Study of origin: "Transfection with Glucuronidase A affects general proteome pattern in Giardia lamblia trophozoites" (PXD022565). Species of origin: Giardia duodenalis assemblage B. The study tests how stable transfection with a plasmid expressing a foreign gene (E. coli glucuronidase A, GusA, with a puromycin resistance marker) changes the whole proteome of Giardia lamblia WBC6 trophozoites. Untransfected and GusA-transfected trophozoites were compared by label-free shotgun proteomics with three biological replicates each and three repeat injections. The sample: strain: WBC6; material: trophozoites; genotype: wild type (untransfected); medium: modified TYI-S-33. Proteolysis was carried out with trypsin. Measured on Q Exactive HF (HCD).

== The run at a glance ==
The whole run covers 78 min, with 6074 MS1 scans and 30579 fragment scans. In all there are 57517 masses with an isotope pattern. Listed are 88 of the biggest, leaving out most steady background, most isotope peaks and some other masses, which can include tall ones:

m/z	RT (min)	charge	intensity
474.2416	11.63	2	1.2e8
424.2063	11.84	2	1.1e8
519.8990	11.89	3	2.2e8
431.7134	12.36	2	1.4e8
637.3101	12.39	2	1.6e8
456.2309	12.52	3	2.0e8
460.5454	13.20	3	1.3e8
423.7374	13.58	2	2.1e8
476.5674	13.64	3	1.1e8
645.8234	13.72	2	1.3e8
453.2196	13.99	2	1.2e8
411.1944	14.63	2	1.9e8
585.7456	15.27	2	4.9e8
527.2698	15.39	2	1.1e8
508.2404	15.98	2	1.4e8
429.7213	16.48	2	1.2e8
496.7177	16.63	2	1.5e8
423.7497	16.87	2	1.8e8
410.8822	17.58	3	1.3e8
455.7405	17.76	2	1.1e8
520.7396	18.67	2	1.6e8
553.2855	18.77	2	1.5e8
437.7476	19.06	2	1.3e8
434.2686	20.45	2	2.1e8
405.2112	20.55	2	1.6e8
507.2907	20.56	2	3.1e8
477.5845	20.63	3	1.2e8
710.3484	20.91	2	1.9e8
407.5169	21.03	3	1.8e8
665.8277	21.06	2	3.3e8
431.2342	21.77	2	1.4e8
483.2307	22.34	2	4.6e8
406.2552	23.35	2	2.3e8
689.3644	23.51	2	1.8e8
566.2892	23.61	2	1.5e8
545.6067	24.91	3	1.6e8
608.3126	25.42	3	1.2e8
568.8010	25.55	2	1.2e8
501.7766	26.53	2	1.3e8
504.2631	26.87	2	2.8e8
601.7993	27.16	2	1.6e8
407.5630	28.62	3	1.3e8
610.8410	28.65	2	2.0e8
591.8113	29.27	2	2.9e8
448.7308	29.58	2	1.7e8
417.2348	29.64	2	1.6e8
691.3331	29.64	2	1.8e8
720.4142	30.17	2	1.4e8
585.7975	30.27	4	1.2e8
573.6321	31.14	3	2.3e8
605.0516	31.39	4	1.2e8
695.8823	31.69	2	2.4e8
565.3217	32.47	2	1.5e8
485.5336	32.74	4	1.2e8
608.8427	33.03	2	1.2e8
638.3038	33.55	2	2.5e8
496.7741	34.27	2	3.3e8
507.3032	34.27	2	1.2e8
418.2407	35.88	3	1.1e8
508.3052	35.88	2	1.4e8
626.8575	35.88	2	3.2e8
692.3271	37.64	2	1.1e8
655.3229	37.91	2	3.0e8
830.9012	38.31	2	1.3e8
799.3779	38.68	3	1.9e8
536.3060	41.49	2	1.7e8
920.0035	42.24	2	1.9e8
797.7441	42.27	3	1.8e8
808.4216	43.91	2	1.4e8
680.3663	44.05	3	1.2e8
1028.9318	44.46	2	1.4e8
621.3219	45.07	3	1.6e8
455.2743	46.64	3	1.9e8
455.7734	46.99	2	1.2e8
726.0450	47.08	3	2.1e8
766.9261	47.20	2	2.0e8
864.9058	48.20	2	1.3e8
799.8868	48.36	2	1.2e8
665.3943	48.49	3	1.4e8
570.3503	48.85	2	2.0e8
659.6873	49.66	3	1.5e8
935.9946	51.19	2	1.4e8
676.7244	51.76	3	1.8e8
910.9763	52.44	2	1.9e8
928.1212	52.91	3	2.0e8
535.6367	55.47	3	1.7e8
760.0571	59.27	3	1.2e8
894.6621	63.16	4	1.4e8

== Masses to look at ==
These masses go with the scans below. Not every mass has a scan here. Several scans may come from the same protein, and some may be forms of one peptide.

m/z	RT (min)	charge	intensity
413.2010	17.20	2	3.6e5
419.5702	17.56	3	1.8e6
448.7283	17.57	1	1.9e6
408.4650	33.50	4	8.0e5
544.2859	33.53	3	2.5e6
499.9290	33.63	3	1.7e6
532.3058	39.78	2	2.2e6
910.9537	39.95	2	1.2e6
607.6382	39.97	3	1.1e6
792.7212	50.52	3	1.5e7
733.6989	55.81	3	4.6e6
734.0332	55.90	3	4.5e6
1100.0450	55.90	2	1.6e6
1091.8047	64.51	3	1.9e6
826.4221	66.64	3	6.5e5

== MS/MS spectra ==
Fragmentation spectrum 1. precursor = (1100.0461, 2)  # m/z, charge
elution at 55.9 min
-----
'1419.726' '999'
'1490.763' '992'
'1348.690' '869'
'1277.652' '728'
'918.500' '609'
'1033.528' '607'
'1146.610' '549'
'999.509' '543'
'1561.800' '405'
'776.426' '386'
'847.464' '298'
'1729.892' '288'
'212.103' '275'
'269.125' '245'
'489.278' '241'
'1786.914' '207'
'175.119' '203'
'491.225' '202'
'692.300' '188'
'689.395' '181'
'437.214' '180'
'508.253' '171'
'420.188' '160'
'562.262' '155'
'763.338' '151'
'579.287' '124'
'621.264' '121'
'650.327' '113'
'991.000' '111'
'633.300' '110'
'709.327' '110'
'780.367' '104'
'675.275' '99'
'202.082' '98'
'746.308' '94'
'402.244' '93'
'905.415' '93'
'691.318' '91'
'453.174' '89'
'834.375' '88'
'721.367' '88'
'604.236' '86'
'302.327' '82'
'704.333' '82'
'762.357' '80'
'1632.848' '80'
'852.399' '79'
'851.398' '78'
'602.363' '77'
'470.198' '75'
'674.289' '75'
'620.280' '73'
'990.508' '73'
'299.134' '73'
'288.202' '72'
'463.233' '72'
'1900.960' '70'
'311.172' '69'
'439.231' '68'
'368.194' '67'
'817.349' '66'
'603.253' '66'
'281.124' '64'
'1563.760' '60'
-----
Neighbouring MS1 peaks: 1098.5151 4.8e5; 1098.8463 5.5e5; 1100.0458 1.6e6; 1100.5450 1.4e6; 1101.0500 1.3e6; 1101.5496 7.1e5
Interpretation: NSPNGPAAAAAMLDAASSLSNLR
Posterior probability: 99%
Lower-ranked matches: none in contention
Annotation:
  1419.726 y14
  1490.763 y15
  1348.690 y13
  1277.652 y12
  918.500 y9
  1033.528 y10
  1146.610 y11
  999.509 y21(2+)
  1561.800 y16
  776.426 y7
  847.464 y8
  1729.892 y18
  212.103 internal PN
  269.125 internal PNG
  489.278 y4
  1786.914 y19
  175.119 y1
  692.300 b8-NH3
  689.395 y6
  437.214 internal PNGPA
  508.253 internal PNGPAA
  763.338 b9-NH3
  621.264 b7-NH3
  991.000 y21-NH3(2+)
  709.327 b8
  780.367 b9
  202.082 b2
  402.244 y3
  905.415 b11-NH3
  691.318 b8-H2O
  453.174 b5-NH3
  834.375 b10-NH3
  762.357 b9-H2O
  1632.848 y17
  852.399 b10 isotope
  851.398 b10
  602.363 y5
  470.198 b5
  620.280 b7-H2O
  990.508 y21-H2O(2+)
  299.134 b3
  288.202 y2
  1900.960 y20
  311.172 internal PAAA
  281.124 b3-H2O

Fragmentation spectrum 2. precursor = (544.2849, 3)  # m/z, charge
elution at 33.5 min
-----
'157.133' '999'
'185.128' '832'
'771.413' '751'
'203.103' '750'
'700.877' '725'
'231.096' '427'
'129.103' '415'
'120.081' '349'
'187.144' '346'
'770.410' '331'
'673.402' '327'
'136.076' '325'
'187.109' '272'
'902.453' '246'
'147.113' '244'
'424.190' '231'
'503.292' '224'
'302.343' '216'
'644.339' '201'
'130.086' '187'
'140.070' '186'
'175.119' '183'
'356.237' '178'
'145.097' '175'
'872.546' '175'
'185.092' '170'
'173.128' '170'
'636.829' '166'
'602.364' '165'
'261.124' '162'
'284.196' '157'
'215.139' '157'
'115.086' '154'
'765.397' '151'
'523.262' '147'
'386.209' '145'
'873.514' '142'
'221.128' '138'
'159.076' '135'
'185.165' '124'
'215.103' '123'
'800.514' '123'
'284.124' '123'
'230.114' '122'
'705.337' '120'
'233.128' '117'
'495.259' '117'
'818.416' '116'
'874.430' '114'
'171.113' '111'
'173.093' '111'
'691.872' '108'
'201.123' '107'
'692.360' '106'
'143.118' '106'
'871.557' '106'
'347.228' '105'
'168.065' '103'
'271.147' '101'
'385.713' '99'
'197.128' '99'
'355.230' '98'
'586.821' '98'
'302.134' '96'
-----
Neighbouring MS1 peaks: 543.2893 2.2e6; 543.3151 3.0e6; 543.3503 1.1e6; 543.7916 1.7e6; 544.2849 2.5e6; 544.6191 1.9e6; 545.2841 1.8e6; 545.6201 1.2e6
Interpretation: TELDNIREELRDK
Posterior probability: 90%
Lower-ranked matches: none in contention
Annotation:
  203.103 a2
  700.877 y11(2+)
  231.096 b2
  129.103 y1-H2O
  147.113 y1
  644.339 y10(2+)
  130.086 y1-NH3
  765.397 y12(2+)
  691.872 y11-H2O(2+)
  692.360 y11-NH3(2+)
  586.821 y9(2+)

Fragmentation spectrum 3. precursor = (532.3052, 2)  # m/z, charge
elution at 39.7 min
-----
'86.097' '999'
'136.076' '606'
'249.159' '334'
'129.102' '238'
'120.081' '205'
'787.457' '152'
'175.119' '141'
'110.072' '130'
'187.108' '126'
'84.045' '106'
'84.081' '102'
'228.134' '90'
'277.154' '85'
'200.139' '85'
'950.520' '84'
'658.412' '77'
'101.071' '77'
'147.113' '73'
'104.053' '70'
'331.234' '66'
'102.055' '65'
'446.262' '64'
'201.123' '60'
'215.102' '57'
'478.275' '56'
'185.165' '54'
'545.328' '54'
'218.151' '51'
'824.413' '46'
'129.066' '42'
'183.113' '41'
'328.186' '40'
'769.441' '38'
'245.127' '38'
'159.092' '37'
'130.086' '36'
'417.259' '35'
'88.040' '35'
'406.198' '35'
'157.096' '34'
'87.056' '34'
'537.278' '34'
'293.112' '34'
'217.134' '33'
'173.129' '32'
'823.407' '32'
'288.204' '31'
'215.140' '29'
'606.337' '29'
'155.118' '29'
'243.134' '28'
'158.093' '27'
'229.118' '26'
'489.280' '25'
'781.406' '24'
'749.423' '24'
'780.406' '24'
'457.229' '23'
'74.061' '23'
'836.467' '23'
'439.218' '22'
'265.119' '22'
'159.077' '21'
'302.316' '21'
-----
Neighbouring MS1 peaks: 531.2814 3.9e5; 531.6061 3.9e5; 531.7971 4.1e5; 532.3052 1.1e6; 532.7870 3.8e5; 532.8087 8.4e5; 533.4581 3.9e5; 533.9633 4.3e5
Interpretation: IYELVDLAK
Posterior probability: 99%
Lower-ranked matches: none in contention
Annotation:
  86.097 immonium L/I
  136.076 immonium Y
  249.159 a2
  129.102 y1-H2O
  787.457 y7
  187.108 internal VD-CO
  84.045 immonium E-H2O
  84.081 immonium K-NH3
  277.154 b2
  200.139 y2-H2O
  950.520 y8
  658.412 y6
  147.113 y1
  331.234 y3
  102.055 immonium E
  446.262 y4
  201.123 y2-NH3
  215.102 internal VD
  545.328 y5
  218.151 y2
  328.186 internal LVD
  769.441 y7-H2O
  130.086 y1-NH3
  88.040 immonium D
  406.198 b3
  293.112 internal YE
  215.140 internal EL-CO
  243.134 internal EL
  229.118 internal DL
  457.229 internal ELVD
  265.119 internal YE-CO

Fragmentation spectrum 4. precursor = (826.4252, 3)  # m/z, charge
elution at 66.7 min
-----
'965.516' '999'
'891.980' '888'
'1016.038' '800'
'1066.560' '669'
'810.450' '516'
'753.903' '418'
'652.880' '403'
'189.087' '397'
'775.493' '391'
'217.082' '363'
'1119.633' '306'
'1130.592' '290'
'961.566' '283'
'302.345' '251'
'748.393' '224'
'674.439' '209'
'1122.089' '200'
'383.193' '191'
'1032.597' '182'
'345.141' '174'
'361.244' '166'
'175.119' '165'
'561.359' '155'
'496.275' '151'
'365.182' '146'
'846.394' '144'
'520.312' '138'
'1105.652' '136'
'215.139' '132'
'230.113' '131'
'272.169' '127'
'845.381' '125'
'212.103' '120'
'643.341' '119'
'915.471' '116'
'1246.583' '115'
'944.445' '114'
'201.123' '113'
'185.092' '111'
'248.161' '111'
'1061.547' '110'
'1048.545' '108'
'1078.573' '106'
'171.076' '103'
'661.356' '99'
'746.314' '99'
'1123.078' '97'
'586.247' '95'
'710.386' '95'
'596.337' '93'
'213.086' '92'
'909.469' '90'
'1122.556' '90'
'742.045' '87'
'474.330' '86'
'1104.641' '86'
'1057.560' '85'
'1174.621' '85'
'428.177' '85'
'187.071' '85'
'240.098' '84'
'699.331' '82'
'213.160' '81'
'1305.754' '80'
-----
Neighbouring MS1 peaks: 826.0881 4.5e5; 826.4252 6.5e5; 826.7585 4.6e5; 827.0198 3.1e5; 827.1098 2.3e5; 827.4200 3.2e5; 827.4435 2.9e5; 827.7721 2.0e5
Interpretation: SEQTTFYLSDIIGFAEVFRPR isolated at M+1
Posterior probability: 99%
Lower-ranked matches: none in contention
Annotation:
  965.516 y16(2+)
  891.980 y15(2+)
  1016.038 y17(2+)
  1066.560 y18(2+)
  810.450 y14(2+)
  753.903 y13(2+)
  652.880 y11(2+)
  189.087 a2
  217.082 b2
  1130.592 y19(2+)
  1122.089 y19-NH3(2+)
  345.141 b3
  175.119 y1
  230.113 internal QT
  272.169 y2
  212.103 internal QT-H2O
  201.123 internal LS
  1061.547 y9-NH3
  1078.573 y9
  710.386 y12(2+)
  596.337 y10(2+)
  1057.560 y18-H2O(2+)
  1174.621 y10-NH3
  428.177 b4-H2O

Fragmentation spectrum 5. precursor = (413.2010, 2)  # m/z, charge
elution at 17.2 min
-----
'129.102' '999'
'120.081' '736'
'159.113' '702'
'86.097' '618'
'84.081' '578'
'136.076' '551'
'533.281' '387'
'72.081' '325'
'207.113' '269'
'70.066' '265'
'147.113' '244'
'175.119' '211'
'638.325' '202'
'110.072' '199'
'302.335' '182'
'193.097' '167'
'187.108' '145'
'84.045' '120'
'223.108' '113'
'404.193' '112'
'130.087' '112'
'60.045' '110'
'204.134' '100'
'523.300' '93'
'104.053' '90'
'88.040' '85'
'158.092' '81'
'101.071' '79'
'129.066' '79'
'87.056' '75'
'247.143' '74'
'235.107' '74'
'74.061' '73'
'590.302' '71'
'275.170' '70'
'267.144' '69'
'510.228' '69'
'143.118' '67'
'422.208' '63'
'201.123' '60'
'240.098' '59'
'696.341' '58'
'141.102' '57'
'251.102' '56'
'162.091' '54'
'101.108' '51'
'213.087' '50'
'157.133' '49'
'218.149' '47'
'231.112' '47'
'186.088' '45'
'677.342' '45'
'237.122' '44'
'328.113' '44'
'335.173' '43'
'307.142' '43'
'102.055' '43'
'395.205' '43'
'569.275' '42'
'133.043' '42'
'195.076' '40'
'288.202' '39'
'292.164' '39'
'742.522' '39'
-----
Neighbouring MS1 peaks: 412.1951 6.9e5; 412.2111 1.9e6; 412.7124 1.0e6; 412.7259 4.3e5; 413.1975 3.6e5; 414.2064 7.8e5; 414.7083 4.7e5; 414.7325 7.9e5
Interpretation: QQFSMGK
Posterior probability: 99%
Lower-ranked matches: none in contention
Annotation:
  129.102 y1-H2O
  120.081 immonium F
  84.081 immonium K-NH3
  147.113 y1
  187.108 y2-NH3
  84.045 immonium Q-NH3
  404.193 b3
  130.087 y1-NH3
  60.045 immonium S
  204.134 y2
  104.053 immonium M
  101.071 a1
  422.208 y4
  240.098 b2-NH3
  101.108 immonium K
  335.173 y3
  569.275 y5

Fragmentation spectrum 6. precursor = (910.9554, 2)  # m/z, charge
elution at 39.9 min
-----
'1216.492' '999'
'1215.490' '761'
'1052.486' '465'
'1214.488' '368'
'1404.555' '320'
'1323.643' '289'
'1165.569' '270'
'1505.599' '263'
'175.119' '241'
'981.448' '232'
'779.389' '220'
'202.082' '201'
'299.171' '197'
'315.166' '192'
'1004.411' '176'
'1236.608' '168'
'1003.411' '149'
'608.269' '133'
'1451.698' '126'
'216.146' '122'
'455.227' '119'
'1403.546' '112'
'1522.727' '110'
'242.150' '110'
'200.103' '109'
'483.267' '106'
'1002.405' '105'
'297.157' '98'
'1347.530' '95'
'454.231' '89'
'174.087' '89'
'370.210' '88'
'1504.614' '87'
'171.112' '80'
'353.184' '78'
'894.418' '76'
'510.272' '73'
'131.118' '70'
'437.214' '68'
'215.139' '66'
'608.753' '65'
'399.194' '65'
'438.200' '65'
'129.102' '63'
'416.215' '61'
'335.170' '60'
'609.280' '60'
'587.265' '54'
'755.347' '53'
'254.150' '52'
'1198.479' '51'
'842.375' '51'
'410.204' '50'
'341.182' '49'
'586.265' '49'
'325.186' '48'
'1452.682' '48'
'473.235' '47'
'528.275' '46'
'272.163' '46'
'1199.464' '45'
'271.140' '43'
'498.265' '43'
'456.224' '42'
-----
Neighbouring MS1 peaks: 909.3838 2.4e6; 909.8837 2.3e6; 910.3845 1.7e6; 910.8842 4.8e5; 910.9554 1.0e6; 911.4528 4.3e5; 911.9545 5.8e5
Interpretation: VAQAQSAIASDGMTALMR
Posterior probability: 99%
Lower-ranked matches: none in contention
Annotation:
  1052.486 y10
  1323.643 y13
  1165.569 y11
  175.119 y1
  981.448 y9
  779.389 y7
  299.171 b3
  1236.608 y12
  1451.698 y14
  1522.727 y15
  370.210 b4
  171.112 b2
  353.184 b4-NH3
  894.418 y8
  271.140 internal AQA
  498.265 b5
Apparently also in the isolation window: NSLTGMPDC(cam)SFGFNDR (2+, m/z 909.38): b2 202.082, b3 315.166, b4 416.215, b5 473.235, y6 755.347, y7 842.375, y8 1002.405, y10 1214.488

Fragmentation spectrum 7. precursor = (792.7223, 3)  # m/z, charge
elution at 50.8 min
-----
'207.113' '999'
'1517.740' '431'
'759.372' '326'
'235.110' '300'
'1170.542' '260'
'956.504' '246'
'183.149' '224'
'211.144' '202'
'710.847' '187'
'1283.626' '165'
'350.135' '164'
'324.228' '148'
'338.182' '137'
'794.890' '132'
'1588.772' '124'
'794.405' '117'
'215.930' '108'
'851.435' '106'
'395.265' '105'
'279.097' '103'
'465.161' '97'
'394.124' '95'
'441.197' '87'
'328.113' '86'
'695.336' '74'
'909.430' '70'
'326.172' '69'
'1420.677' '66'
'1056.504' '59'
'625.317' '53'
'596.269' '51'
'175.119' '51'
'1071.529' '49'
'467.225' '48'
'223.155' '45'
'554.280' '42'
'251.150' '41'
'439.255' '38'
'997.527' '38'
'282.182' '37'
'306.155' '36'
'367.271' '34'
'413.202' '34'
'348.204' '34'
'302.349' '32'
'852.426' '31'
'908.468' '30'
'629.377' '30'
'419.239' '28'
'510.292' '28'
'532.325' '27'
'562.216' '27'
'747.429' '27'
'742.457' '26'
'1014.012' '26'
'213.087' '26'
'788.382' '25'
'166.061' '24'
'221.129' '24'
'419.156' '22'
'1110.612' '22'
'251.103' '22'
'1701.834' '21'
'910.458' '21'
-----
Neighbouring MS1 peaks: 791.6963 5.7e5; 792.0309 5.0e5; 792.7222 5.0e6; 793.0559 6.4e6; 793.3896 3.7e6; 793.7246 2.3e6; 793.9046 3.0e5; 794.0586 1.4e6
Interpretation: AYDDPIIAPHINFDVVEEYR
Posterior probability: 99%
Lower-ranked matches: none in contention
Annotation:
  207.113 a2
  1517.740 y12
  759.372 y12(2+)
  235.110 b2
  1170.542 y9
  956.504 y16(2+)
  183.149 internal PI-CO
  211.144 internal PI
  710.847 y11(2+)
  1283.626 y10
  350.135 b3
  324.228 internal PII
  338.182 y2
  794.890 y13(2+)
  1588.772 y13
  794.405 y6
  851.435 y14(2+)
  395.265 internal PIIA
  279.097 internal YD
  465.161 b4
  394.124 internal YDD
  441.197 internal DDPI
  328.113 internal DDP
  695.336 y5
  909.430 y7
  326.172 internal DPI
  1420.677 y11
  1056.504 y8
  596.269 y4
  175.119 y1
  1071.529 y18(2+)
  467.225 y3
  223.155 internal HI-CO
  251.150 internal HI
  439.255 internal DPII
  282.182 internal IAP
  306.155 internal APH
  348.204 internal PHI
  629.377 internal PIIAPH
  419.239 internal IAPH
  562.216 b5
  1014.012 y17(2+)
  213.087 internal DP
  788.382 b7
  251.103 internal YD-CO

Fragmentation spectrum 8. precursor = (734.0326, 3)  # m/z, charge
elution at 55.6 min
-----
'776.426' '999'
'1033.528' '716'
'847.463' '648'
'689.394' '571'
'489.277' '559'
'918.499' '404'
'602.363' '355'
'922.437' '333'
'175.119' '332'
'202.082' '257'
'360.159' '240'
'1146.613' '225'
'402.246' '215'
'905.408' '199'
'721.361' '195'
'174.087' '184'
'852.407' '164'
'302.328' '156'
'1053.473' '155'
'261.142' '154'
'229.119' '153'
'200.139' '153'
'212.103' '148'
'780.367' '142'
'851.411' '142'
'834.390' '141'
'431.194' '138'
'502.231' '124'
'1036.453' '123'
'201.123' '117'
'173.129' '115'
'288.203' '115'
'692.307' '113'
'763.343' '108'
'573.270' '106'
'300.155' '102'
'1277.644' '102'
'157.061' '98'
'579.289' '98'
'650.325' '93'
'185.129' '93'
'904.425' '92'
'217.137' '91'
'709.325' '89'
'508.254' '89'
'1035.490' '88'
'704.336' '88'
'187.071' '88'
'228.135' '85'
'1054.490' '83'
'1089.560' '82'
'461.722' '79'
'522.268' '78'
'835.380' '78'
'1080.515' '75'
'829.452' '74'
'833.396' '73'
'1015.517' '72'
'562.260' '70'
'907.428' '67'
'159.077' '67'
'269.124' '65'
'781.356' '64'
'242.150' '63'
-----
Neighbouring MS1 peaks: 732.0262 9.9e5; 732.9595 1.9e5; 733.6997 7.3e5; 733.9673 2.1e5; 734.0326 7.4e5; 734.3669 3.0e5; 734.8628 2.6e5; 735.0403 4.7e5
Interpretation: NSPNGPAAAAAMLDAASSLSNLR isolated at M+1
Posterior probability: 99%
Lower-ranked matches: none in contention
Annotation:
  776.426 y7
  1033.528 y10
  847.463 y8
  689.394 y6
  489.277 y4
  918.499 y9
  602.363 y5
  922.437 b11
  175.119 y1
  202.082 b2
  360.159 internal MLD
  1146.613 y11
  402.246 y3
  905.408 b11-NH3
  174.087 a2
  1053.473 b12
  229.119 internal LD
  200.139 internal NL-CO
  212.103 internal PN
  780.367 b9
  431.194 internal AMLD
  1036.453 b12-NH3
  201.123 internal SL
  173.129 internal SL-CO
  288.203 y2
  763.343 b9-NH3
  300.155 internal LDA
  1277.644 y12
  904.425 b11-H2O
  709.325 b8
  508.254 internal PNGPAA
  187.071 internal DA
  228.135 internal NL
  829.452 y8-H2O
  833.396 b10-H2O
  1015.517 y10-H2O
  159.077 internal AS
  269.124 internal PNG

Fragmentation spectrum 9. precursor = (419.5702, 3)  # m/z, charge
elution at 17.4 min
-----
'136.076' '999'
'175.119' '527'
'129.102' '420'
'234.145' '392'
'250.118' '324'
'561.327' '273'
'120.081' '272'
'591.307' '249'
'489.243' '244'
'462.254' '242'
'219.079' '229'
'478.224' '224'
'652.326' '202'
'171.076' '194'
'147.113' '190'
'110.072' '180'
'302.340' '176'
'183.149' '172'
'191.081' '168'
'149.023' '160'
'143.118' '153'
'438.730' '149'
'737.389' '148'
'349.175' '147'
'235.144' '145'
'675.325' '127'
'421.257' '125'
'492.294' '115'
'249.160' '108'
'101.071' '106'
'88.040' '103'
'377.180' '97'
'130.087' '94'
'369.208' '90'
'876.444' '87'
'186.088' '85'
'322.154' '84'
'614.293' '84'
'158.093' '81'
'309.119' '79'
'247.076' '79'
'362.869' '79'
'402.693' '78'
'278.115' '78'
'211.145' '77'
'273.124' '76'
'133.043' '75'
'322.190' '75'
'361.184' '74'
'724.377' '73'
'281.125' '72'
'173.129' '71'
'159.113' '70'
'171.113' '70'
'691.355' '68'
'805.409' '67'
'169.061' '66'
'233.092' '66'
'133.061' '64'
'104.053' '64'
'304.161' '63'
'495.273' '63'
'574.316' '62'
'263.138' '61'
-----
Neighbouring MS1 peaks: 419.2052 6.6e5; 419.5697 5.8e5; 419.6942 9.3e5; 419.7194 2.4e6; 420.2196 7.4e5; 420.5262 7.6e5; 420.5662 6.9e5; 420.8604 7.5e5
Interpretation: AVPLASEAQSKR
Posterior probability: 80%
Lower-ranked matches: none in contention
Annotation:
  175.119 y1
  143.118 a2
  438.730 y8(2+)
  101.071 immonium Q
  876.444 y8
  158.093 y1-NH3
  362.869 y10(3+)
  171.113 b2
  805.409 y7
  495.273 y9(2+)

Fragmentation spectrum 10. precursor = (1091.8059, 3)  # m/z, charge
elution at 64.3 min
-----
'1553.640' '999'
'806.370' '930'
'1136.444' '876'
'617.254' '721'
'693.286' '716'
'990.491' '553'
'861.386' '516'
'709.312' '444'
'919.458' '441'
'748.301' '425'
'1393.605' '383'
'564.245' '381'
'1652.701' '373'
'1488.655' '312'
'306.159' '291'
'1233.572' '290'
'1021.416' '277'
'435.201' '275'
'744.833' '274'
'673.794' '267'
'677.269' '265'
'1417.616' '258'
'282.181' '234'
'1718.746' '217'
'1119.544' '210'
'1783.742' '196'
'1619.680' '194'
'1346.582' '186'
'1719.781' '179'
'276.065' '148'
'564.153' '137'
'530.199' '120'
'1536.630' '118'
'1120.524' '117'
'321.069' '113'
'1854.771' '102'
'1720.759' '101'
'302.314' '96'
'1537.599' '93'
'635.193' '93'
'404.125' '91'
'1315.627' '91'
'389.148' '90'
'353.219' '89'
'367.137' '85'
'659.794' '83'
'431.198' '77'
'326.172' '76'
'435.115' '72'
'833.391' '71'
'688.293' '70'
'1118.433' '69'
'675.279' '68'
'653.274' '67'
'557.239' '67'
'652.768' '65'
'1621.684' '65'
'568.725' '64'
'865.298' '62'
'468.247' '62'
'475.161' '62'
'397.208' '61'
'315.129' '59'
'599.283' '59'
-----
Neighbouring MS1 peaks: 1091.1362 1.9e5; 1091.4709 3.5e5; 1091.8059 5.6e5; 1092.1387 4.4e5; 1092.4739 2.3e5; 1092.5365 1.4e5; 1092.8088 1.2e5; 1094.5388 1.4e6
Interpretation: HGGDYFALC(cam)DPLAAMVC(cam)C(cam)NEAIIEEEMR isolated at M+2
Posterior probability: 99%
Lower-ranked matches: none in contention
Annotation:
  1553.640 y12
  806.370 y6
  1136.444 b10
  617.254 b11(2+)
  693.286 y5
  990.491 y8
  861.386 b8
  709.312 b13(2+)
  919.458 y7
  748.301 b7
  1393.605 y11
  564.245 y4
  1652.701 y13
  1488.655 b14
  306.159 y2
  1233.572 y10
  1021.416 b9
  435.201 y3
  744.833 b14(2+)
  673.794 b12(2+)
  677.269 b6
  1417.616 b13
  282.181 internal PLA
  1718.746 b16
  1119.544 y9
  1783.742 y14
  1619.680 b15
  1346.582 b12
  276.065 internal C(cam)D
  564.153 internal C(cam)C(cam)NE
  530.199 b5
  321.069 internal C(cam)C(cam)
  1854.771 y15
  404.125 internal C(cam)NE
  389.148 internal LC(cam)D
  353.219 internal PLAA
  367.137 b4
  431.198 b8(2+)
  326.172 internal DPL
  833.391 a8
  688.293 y11-H2O(2+)
  1118.433 b10-H2O
  675.279 y5-H2O
  568.725 b10(2+)
  475.161 internal C(cam)NEA
  397.208 internal DPLA
  315.129 internal NEA

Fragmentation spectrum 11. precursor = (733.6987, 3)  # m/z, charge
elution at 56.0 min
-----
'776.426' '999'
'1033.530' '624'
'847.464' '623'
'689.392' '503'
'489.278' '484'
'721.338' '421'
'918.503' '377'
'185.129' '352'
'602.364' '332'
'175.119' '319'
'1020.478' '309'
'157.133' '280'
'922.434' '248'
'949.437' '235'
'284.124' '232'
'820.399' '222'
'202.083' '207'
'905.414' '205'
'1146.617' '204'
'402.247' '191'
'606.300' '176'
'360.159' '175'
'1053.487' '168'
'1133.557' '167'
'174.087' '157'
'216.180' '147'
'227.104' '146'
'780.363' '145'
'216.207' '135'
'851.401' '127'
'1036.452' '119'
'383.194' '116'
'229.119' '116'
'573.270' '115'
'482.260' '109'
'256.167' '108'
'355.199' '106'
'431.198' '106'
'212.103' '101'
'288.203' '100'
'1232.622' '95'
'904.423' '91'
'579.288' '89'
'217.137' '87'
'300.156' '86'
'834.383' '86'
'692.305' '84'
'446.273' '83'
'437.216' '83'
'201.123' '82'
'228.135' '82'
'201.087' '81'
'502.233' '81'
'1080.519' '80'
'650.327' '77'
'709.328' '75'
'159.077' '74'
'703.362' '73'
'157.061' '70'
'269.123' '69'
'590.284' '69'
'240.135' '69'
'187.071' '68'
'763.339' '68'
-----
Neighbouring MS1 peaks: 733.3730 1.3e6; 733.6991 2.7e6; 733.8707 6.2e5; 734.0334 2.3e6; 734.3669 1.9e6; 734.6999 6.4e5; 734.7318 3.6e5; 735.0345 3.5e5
Same neutral mass as scan 1, at another charge and at about the same time. The peaks in common include that scan's y4, y5, y6, y7, y8, y9, y10 and y11.
Interpretation: NSPNGPAAAAAMLDAASSLSNLR
Posterior probability: 99%
Lower-ranked matches: none in contention
Annotation:
  776.426 y7
  1033.530 y10
  847.464 y8
  689.392 y6
  489.278 y4
  918.503 y9
  602.364 y5
  175.119 y1
  922.434 b11
  202.083 b2
  905.414 b11-NH3
  1146.617 y11
  402.247 y3
  360.159 internal MLD
  1053.487 b12
  174.087 a2
  780.363 b9
  851.401 b10
  1036.452 b12-NH3
  229.119 internal LD
  431.198 internal AMLD
  212.103 internal PN
  288.203 y2
  904.423 b11-H2O
  300.156 internal LDA
  692.305 b8-NH3
  437.216 internal PNGPA
  201.123 internal SL
  228.135 internal NL
  709.328 b8
  159.077 internal AS
  269.123 internal PNG
  240.135 internal PAA
  187.071 internal DA
  763.339 b9-NH3

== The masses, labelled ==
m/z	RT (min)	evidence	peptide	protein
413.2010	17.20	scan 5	QQFSMGK	-
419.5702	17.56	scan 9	AVPLASEAQSKR (uncertain)	H/ACA ribonucleoprotein complex subunit 2 (A0A132NWU7), if the peptide is right
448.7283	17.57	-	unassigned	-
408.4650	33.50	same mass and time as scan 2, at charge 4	TELDNIREELRDK	-
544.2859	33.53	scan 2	TELDNIREELRDK	-
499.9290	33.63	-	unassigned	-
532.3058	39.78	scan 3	IYELVDLAK	H/ACA ribonucleoprotein complex subunit 2 (A0A132NWU7)
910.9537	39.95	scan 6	VAQAQSAIASDGMTALMR	-
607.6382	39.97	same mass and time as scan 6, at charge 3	VAQAQSAIASDGMTALMR	-
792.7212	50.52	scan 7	AYDDPIIAPHINFDVVEEYR	-
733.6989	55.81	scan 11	NSPNGPAAAAAMLDAASSLSNLR	-
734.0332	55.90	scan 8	NSPNGPAAAAAMLDAASSLSNLR isolated at M+1	-
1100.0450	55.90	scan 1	NSPNGPAAAAAMLDAASSLSNLR	-
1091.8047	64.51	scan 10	HGGDYFALC(cam)DPLAAMVC(cam)C(cam)NEAIIEEEMR isolated at M+2	-
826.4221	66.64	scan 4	SEQTTFYLSDIIGFAEVFRPR isolated at M+1	-